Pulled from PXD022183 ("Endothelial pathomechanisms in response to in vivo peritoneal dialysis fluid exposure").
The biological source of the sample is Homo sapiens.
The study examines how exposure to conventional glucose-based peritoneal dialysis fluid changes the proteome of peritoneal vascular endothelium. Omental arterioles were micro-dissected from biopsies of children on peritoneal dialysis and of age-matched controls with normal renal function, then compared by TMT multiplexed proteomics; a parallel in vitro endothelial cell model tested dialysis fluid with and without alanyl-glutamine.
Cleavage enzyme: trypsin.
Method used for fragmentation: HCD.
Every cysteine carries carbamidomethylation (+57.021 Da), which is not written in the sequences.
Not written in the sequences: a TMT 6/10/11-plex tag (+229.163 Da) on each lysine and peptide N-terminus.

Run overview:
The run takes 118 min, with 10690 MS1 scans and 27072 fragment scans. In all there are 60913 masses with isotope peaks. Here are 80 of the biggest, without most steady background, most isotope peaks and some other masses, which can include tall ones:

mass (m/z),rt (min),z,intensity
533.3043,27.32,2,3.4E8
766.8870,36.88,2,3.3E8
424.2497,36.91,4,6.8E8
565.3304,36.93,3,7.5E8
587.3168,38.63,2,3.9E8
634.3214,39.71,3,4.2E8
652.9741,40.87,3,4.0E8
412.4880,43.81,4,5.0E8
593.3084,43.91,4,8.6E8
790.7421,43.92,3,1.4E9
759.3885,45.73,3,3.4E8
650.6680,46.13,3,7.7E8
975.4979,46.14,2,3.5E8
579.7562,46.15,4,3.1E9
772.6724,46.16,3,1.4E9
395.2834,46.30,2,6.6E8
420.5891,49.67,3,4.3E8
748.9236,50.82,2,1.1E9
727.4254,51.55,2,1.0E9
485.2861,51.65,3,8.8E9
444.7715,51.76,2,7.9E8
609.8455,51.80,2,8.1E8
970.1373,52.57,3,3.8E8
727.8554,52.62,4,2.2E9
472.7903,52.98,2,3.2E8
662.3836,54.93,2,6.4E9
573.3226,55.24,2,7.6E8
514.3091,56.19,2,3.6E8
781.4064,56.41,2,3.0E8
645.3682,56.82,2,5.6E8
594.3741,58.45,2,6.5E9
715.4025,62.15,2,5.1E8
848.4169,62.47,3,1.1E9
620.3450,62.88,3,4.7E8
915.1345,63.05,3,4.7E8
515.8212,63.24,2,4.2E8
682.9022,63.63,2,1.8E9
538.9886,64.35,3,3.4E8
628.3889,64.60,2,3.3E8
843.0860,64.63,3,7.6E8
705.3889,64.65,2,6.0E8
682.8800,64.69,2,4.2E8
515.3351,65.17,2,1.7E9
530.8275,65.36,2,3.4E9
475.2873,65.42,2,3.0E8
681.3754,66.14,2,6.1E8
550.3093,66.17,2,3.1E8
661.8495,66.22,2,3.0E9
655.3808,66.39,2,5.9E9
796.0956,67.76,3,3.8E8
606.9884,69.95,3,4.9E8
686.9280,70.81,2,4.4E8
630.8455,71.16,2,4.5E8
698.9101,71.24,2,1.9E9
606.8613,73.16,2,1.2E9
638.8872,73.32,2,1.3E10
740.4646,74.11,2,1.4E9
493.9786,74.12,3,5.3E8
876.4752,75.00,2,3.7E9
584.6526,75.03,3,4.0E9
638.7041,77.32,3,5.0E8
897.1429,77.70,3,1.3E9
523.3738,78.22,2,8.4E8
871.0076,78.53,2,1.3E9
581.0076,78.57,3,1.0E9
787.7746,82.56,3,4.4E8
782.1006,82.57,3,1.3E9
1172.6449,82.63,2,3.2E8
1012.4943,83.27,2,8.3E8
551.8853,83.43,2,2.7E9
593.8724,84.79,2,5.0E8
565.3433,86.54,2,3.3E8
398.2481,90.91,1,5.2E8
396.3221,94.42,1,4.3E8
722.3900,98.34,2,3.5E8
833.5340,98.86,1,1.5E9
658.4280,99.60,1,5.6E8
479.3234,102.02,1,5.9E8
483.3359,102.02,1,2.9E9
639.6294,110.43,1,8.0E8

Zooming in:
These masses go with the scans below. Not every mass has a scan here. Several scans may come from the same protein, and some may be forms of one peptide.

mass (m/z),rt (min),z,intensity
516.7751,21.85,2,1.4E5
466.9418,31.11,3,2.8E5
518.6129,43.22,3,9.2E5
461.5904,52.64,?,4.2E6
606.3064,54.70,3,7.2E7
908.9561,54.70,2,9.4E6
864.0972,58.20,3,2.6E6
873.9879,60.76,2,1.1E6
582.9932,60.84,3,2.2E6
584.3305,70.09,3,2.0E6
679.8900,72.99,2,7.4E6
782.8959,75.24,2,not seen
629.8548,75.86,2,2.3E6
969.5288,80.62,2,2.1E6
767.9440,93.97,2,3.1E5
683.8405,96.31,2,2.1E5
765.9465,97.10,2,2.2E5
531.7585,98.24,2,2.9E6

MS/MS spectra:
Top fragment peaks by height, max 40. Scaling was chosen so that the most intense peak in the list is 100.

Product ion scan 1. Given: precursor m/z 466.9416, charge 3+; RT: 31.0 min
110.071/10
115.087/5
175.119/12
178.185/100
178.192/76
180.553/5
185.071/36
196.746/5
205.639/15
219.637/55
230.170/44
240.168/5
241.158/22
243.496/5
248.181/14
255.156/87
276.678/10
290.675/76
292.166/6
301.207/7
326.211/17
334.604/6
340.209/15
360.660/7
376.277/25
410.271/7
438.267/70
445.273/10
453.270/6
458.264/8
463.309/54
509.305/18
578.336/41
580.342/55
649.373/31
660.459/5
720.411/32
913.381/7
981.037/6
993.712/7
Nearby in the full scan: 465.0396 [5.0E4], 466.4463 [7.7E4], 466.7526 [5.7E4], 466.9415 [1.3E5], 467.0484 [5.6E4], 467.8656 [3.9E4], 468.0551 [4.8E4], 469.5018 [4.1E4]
Suggested sequence: AHAAVAADSK
Conf.: very high
Not ruled out: nothing close
Explained peaks:
- b3^2, 255.16
- b4^2, 290.68
- b2, 438.27
- b2^2, 219.64
- b4, 580.34
- y2, 463.31
- tag ion, 230.17
- y3, 578.34
- y5, 720.41
- y4, 649.37
- y1, 376.28
- b3, 509.31
- b5^2, 340.21
- immonium H, 110.07
- a2, 410.27
- b1, 301.21

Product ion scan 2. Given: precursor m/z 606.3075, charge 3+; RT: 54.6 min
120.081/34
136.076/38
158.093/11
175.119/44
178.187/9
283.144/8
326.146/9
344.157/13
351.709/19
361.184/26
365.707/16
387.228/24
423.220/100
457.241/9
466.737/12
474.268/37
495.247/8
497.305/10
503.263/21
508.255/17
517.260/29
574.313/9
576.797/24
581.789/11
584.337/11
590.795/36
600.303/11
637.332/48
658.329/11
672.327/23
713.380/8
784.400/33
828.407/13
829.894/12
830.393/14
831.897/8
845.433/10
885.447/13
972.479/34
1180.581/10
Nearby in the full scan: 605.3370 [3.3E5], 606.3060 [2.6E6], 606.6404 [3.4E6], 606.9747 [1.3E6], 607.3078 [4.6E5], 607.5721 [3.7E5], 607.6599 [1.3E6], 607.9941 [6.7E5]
Suggested sequence: RQSEDSTFYLGER
Conf.: very high
Not ruled out: nothing close
Explained peaks:
- b5^2, 423.22
- y5, 637.33
- y1, 175.12
- immonium Y, 136.08
- y4, 474.27
- b8^2, 590.80
- y8, 972.48
- immonium F, 120.08
- y6, 784.40
- b7^2, 517.26
- y3, 361.18
- b9^2, 672.33
- b7-H2O^2, 508.26
- b4^2, 365.71
- y3-NH3, 344.16
- y7, 885.45
- b5-NH3, 828.41
- b6^2, 466.74
- y1-NH3, 158.09
- precursor-H2O^3, 600.30
- b3-NH3, 584.34
- b8-H2O^2, 581.79
- b2-NH3, 497.31
- b5, 845.43
- b8, 1180.58
- y4-NH3, 457.24
- b4-NH3, 713.38

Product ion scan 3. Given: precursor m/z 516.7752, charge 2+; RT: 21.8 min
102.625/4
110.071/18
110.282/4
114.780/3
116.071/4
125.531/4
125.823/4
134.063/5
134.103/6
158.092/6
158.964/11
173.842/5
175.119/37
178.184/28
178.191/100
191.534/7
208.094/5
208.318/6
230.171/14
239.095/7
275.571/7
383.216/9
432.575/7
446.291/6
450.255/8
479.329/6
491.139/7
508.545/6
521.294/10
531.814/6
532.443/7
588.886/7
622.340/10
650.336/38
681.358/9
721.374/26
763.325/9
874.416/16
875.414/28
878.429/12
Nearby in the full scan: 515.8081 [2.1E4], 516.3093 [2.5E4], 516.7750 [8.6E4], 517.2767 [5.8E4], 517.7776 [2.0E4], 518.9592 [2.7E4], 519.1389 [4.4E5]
Suggested sequence: GYAEAHR
Conf.: high
Not ruled out: nothing close
Explained peaks:
- b4, 650.34
- y1, 175.12
- b5, 721.37
- immonium H, 110.07
- tag ion, 230.17
- b3, 521.29
- a4, 622.34
- y3, 383.22
- b2, 450.26
- y1-NH3, 158.09

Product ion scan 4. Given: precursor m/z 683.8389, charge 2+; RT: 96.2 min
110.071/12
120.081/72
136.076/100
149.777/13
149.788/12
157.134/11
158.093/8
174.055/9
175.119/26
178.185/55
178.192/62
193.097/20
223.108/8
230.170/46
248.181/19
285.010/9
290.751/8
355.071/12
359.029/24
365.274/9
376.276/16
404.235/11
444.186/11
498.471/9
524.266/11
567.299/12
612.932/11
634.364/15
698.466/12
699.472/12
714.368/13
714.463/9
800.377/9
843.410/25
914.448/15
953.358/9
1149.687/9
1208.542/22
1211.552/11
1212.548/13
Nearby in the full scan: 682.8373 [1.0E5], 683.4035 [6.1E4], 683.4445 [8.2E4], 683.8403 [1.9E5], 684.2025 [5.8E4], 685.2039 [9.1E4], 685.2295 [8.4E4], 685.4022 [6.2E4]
Suggested sequence: SSYFEAMFR
Conf.: very high
Not ruled out: nothing close
Explained peaks:
- immonium Y, 136.08
- immonium F, 120.08
- tag ion, 230.17
- y1, 175.12
- b5, 843.41
- b6, 914.45
- b4, 714.37
- b3, 567.30
- y4, 524.27
- b2, 404.24
- y6, 800.38
- y1-NH3, 158.09

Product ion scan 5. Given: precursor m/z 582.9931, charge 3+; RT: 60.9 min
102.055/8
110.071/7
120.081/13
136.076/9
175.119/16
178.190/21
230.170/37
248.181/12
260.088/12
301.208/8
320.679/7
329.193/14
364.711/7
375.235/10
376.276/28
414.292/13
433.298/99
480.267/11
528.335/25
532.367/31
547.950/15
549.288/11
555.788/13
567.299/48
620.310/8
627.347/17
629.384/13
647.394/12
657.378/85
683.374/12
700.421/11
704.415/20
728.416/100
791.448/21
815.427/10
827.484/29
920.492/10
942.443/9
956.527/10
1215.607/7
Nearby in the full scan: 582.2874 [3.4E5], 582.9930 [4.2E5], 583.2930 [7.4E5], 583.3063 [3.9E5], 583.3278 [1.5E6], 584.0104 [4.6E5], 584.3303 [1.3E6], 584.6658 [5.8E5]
Suggested sequence: AINEAVESGDVGK
Conf.: very high
Not ruled out: nothing close
Explained peaks:
- b5, 728.42
- y2, 433.30
- b4, 657.38
- tag ion, 230.17
- y3, 532.37
- b6, 827.48
- y1, 376.28
- b3, 528.34
- y6, 791.45
- y5, 704.42
- y4-H2O, 629.38
- b2, 414.29
- y4, 647.39
- int(SGD), 260.09
- a5, 700.42
- y7, 920.49
- b7, 956.53
- immonium E, 102.06
- b1, 301.21
- b10, 1215.61

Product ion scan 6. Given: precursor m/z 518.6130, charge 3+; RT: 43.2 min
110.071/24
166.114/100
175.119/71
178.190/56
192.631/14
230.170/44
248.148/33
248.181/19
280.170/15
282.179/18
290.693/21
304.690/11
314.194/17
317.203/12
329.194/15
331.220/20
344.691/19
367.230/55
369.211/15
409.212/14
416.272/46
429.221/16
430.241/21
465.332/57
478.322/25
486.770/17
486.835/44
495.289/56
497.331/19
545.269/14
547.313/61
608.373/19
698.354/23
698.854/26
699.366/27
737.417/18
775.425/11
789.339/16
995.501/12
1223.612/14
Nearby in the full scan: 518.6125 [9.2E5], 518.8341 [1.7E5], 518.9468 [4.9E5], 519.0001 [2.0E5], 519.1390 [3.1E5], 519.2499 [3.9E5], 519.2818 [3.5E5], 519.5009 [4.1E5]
Suggested sequence: HQIEEELDRR
Conf.: very high
Not ruled out: nothing close
Explained peaks:
- y2^2, 166.11
- y1, 175.12
- b2, 495.29
- b1, 367.23
- tag ion, 230.17
- b2^2, 248.15
- immonium H, 110.07
- y2, 331.22
- y5^2, 344.69
- b3, 608.37
- b4, 737.42
- y2-NH3, 314.19
- y3-NH3, 429.22
- y4^2, 280.17
- b4^2, 369.21
- y6^2, 409.21
- b8, 1223.61
- b6, 995.50
- b3^2, 304.69

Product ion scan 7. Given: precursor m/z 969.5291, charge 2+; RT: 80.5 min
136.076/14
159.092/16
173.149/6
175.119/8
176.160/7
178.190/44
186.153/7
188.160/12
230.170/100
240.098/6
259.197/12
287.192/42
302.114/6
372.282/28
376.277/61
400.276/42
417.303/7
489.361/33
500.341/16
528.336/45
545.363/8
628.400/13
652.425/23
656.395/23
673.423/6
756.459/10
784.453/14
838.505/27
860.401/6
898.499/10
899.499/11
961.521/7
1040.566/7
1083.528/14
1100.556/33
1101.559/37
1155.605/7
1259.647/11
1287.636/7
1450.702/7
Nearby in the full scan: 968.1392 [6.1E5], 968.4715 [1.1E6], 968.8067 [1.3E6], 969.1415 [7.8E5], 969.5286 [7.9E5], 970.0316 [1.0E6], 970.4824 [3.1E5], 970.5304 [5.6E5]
Suggested sequence: GLQQQNSDWYLK
Conf.: very high
Not ruled out: nothing close
Explained peaks:
- tag ion, 230.17
- y1, 376.28
- b3, 528.34
- b1, 287.19
- b2, 400.28
- b8 iso1, 1101.56
- b8, 1100.56
- y2, 489.36
- a2, 372.28
- y4, 838.51
- b4, 656.40
- y3, 652.43
- immonium W, 159.09
- a3, 500.34
- b5, 784.45
- immonium Y, 136.08
- b8-NH3, 1083.53
- a4, 628.40
- a1, 259.20
- b6 iso1, 899.50
- a5, 756.46
- b6, 898.50
- y6, 1040.57
- int(DW), 302.11

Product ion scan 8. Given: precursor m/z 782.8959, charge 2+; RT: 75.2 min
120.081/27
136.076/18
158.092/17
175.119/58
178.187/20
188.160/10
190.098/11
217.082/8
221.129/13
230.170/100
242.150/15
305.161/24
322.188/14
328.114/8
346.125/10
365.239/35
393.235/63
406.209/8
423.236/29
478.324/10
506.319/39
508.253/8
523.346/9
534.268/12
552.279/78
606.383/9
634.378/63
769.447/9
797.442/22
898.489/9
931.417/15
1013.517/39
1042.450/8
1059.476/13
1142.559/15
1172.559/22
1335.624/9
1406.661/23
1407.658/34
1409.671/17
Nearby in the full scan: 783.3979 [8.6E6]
Suggested sequence: YLQYTDETFR
Conf.: very high
Not ruled out: nothing close
Explained peaks:
- tag ion, 230.17
- y4, 552.28
- b3, 634.38
- b1, 393.24
- y1, 175.12
- b6, 1013.52
- b2, 506.32
- a1, 365.24
- y3, 423.24
- immonium F, 120.08
- y2-NH3, 305.16
- y9, 1172.56
- b4, 797.44
- immonium Y, 136.08
- y1-NH3, 158.09
- b7, 1142.56
- y7, 931.42
- int(LQ), 242.15
- y2, 322.19
- y8, 1059.48
- y4-H2O, 534.27
- int(TDE), 346.13
- a2, 478.32
- a4, 769.45
- b5, 898.49
- a3, 606.38
- y3-NH3, 406.21
- int(TDE-H2O), 328.11
- int(TD), 217.08
- y8-NH3, 1042.45

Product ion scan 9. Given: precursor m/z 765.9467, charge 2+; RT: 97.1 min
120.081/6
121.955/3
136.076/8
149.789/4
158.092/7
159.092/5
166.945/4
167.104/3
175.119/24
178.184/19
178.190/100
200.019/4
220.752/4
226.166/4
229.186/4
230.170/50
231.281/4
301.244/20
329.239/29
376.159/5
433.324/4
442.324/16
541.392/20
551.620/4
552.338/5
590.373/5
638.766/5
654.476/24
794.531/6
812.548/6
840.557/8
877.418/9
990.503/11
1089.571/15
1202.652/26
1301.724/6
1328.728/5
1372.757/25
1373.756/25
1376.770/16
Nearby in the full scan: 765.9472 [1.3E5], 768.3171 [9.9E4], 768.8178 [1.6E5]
Suggested sequence: VIVLWTANTER
Conf.: very high
Not ruled out: nothing close
Explained peaks:
- tag ion, 230.17
- b1, 329.24
- y10, 1202.65
- b4, 654.48
- y1, 175.12
- a1, 301.24
- b3, 541.39
- b2, 442.32
- y9, 1089.57
- y8, 990.50
- y7, 877.42
- b5, 840.56
- y1-NH3, 158.09
- immonium W, 159.09

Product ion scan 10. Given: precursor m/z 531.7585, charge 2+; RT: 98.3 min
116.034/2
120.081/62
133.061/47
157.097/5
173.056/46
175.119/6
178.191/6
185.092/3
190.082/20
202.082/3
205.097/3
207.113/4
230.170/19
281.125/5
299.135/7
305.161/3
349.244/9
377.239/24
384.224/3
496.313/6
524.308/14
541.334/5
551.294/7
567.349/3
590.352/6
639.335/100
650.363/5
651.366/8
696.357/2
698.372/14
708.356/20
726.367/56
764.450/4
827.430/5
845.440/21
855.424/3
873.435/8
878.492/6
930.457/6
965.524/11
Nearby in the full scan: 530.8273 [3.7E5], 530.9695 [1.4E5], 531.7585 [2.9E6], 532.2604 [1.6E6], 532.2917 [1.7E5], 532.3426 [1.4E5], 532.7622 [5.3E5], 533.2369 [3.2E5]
Suggested sequence: FFDSFGN
Conf.: very high
Not ruled out: nothing close
Explained peaks:
- b3, 639.34
- immonium F, 120.08
- b4, 726.37
- y1, 133.06
- y2-NH3, 173.06
- b1, 377.24
- a5, 845.44
- y2, 190.08
- b4-H2O, 708.36
- tag ion, 230.17
- a4, 698.37
- b2, 524.31
- a1, 349.24
- b5, 873.44
- b6, 930.46
- a2, 496.31
- b5-H2O, 855.42
- int(FG), 205.10
- y1-NH3, 116.03

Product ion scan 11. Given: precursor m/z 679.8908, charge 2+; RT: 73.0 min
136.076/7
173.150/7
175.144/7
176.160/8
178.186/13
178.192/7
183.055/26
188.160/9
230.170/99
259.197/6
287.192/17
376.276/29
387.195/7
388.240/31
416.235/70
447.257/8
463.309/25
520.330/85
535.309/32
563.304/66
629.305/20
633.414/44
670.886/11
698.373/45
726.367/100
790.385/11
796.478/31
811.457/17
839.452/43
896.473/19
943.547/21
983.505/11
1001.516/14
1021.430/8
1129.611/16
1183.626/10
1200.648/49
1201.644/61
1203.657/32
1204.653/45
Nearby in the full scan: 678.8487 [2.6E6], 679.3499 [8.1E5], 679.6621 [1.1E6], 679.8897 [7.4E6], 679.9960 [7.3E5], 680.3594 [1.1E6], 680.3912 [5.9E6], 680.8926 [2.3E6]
Suggested sequence: GEFYIGSK
Conf.: very high
Not ruled out: nothing close
Explained peaks:
- b4, 726.37
- tag ion, 230.17
- y3, 520.33
- b2, 416.24
- b3, 563.30
- a4, 698.37
- y4, 633.41
- b5, 839.45
- a3, 535.31
- a2, 388.24
- y5, 796.48
- y1, 376.28
- y2, 463.31
- y6, 943.55
- b6, 896.47
- b1, 287.19
- a5, 811.46
- precursor-H2O^2, 670.89
- b7, 983.51
- immonium Y, 136.08
- a1, 259.20

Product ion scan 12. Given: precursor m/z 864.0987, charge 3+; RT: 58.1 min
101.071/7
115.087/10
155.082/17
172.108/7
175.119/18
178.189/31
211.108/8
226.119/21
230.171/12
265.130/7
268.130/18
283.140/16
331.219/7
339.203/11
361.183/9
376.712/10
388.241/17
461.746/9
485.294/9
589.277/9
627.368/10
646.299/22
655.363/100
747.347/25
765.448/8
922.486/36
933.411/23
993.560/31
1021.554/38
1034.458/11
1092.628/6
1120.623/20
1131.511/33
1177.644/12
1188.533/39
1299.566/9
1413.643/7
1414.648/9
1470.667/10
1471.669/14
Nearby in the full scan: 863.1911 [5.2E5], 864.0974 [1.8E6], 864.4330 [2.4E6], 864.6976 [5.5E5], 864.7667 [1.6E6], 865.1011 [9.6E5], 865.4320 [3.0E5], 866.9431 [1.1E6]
Suggested sequence: TGPP[Oxidation]GPP[Oxidation]GVVGPQGPTGETGPMGER
Conf.: moderate
Not ruled out: nothing close
Explained peaks:
- b5, 655.36
- y12, 1188.53
- b9, 1021.55
- b8, 922.49
- y11, 1131.51
- a9, 993.56
- y7, 747.35
- y9, 933.41
- y6, 646.30
- int(PQ), 226.12
- b10, 1120.62
- int(GPP[Oxidation]), 268.13
- y1, 175.12
- b2, 388.24
- int(GP), 155.08
- int(GPQ), 283.14
- y15 iso1, 1471.67
- tag ion, 230.17
- b11, 1177.64
- y10, 1034.46
- y15, 1470.67
- a5, 627.37
- y13-NH3, 1299.57
- b3, 485.29
- y3, 361.18
- y5, 589.28
- y14 iso1, 1414.65
- int(PP[Oxidation]), 211.11
- b1, 331.22
- immonium Q, 101.07
- y14, 1413.64
- a10, 1092.63

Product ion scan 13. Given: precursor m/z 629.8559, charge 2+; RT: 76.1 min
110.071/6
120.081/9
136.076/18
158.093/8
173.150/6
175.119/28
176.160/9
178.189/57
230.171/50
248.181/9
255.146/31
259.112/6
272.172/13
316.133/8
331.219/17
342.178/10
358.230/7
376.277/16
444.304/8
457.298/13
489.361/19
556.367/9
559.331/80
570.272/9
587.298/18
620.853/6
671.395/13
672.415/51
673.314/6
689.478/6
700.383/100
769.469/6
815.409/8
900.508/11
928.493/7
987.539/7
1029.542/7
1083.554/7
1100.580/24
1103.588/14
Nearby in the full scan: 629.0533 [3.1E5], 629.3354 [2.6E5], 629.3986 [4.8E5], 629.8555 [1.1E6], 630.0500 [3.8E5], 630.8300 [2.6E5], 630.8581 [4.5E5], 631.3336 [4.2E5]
Suggested sequence: TIDLPMSPR
Conf.: very high
Not ruled out: nothing close
Explained peaks:
- y6, 700.38
- b3, 559.33
- b4, 672.42
- tag ion, 230.17
- y2-NH3, 255.15
- y1, 175.12
- y5, 587.30
- b1, 331.22
- y2, 272.17
- b6, 900.51
- y3-NH3, 342.18
- y5-NH3, 570.27
- int(PMS), 316.13
- y1-NH3, 158.09
- b2, 444.30
- y7, 815.41
- b7, 987.54
- y8, 928.49
- b5, 769.47
- precursor-H2O^2, 620.85

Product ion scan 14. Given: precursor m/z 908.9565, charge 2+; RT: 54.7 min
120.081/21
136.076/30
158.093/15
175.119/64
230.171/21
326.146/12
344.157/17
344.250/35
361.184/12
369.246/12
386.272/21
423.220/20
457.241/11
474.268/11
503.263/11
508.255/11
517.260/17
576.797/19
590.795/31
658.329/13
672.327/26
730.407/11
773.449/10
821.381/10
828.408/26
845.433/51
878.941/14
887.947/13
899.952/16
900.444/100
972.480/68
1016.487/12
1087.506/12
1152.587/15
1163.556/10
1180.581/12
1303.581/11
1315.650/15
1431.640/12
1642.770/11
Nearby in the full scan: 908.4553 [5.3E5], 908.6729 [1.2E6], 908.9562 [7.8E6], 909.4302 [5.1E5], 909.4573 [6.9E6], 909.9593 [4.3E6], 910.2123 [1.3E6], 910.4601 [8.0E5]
The same neutral mass as scan 2, in a different charge state and at about the same time. Recurring here: that scan's b7^2, b8, b8^2, b9^2, y1, y3, y4 and y8.
Suggested sequence: RQSEDSTFYLGER
Conf.: very high
Not ruled out: nothing close
Explained peaks:
- precursor-NH3^2, 900.44
- y8, 972.48
- y1, 175.12
- b5, 845.43
- b8^2, 590.80
- immonium Y, 136.08
- b5-NH3, 828.41
- b9^2, 672.33
- immonium F, 120.08
- b1, 386.27
- tag ion, 230.17
- b7^2, 517.26
- y3-NH3, 344.16
- precursor-H2O^2, 899.95
- a8, 1152.59
- y1-NH3, 158.09
- y12, 1431.64
- b8, 1180.58
- y9, 1087.51
- b7-NH3, 1016.49
- y3, 361.18
- b4, 730.41
- y4-NH3, 457.24
- y11, 1303.58
- y4, 474.27
- b7-H2O^2, 508.26
- b8-NH3, 1163.56

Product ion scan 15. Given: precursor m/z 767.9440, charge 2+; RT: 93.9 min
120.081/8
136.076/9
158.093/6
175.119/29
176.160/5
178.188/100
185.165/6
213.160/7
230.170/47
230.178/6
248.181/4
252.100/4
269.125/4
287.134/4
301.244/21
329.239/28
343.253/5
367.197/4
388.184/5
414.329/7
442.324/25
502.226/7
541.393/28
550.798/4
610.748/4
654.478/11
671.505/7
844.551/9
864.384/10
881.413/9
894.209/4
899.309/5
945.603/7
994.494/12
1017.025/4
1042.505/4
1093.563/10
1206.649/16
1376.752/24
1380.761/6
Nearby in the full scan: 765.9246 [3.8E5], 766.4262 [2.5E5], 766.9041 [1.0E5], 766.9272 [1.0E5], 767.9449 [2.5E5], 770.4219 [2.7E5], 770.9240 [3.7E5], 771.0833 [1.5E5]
Relative to scan 9, this peptide measures about 3.99 Da heavier. The peaks in common include scan 9's b1, b2, b3, b4 and y1. Moved by the same mass: scan 9's b5 to 844.55, y7 to 881.41, y8 to 994.49, y9 to 1093.56, y10 to 1206.65.
Suggested sequence: VIVLW[Trp->Kynurenin]TANTER
Conf.: high
Not ruled out: nothing close
Explained peaks:
- tag ion, 230.17
- y1, 175.12
- b1, 329.24
- b3, 541.39
- b2, 442.32
- a1, 301.24
- y10, 1206.65
- y8, 994.49
- b4, 654.48
- y7-NH3, 864.38
- y9, 1093.56
- y7, 881.41
- b5, 844.55
- int(IV), 213.16
- a2, 414.33
- b6, 945.60
- y4-NH3, 502.23
- int(IV-CO), 185.17
- y1-NH3, 158.09
- y3-NH3, 388.18
- y2-NH3, 287.13

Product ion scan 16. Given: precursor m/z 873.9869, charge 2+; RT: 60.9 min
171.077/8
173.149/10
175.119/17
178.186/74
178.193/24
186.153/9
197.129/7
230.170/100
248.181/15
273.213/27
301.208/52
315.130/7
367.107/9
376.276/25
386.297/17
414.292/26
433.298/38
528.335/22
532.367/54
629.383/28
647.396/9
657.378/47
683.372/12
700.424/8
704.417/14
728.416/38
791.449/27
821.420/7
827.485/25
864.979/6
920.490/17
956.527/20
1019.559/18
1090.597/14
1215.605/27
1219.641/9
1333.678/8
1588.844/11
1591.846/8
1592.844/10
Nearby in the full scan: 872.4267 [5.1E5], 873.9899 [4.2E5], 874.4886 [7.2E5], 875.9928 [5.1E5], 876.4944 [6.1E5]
Same neutral mass as scan 5, at another charge and at about the same time. Recurring here: scan 5's b10, y1, y2, y3, y4, y5, y6 and y7.
Suggested sequence: AINEAVESGDVGK
Conf.: very high
Not ruled out: nothing close
Explained peaks:
- tag ion, 230.17
- y3, 532.37
- b1, 301.21
- b4, 657.38
- y2, 433.30
- b5, 728.42
- y4-H2O, 629.38
- a1, 273.21
- b10, 1215.61
- y6, 791.45
- b2, 414.29
- b6, 827.49
- y1, 376.28
- b3, 528.34
- b7, 956.53
- y8, 1019.56
- y7, 920.49
- a2, 386.30
- y5, 704.42
- y9, 1090.60
- y10, 1219.64
- y4, 647.40
- y11, 1333.68
- a5, 700.42
- int(NEA), 315.13
- precursor-H2O^2, 864.98

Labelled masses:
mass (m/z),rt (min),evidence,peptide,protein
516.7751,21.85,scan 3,GYAEAHR,GGT5
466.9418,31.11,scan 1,AHAAVAADSK,GGT5
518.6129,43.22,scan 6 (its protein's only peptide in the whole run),HQIEEELDRR,HTT (rests on one peptide)
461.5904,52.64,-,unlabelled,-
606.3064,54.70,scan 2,RQSEDSTFYLGER,CP
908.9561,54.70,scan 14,RQSEDSTFYLGER,CP
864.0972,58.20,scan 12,TGPP[Oxidation]GPP[Oxidation]GVVGPQGPTGETGPMGER (uncertain),"COL5A1, if the peptide is right"
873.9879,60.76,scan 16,AINEAVESGDVGK,IQGAP1
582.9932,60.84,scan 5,AINEAVESGDVGK,IQGAP1
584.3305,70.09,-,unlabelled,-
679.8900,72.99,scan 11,GEFYIGSK,CP
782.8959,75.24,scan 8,YLQYTDETFR,CP
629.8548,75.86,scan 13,TIDLPMSPR,STAT3
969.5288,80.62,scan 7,GLQQQNSDWYLK,IQGAP1
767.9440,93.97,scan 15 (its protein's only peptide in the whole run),VIVLW[Trp->Kynurenin]TANTER,ISYNA1 (rests on one peptide)
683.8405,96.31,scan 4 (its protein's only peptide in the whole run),SSYFEAMFR,LZTR1 (rests on one peptide)
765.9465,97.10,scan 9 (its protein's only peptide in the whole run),VIVLWTANTER,ISYNA1 (rests on one peptide)
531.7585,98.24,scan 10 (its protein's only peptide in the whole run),FFDSFGN,HBG2 (or a close relative) (rests on one peptide)

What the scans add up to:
- Scans 1 and 3: 2 peptides of Glutathione hydrolase 5 proenzyme (GGT5, P36269). These scans cover residues 42-51 and 146-152 of its 586 residues.
- Scans 2, 8, 11 and 14: 3 peptides of Ceruloplasmin (CP, P00450). These scans cover residues 72-81, 720-732 and 771-778 of its 1065 residues.
- Scans 5, 7 and 16: 2 peptides of Ras GTPase-activating-like protein IQGAP1 (IQGAP1, P46940). These scans cover residues 337-348 and 629-641 of its 1657 residues.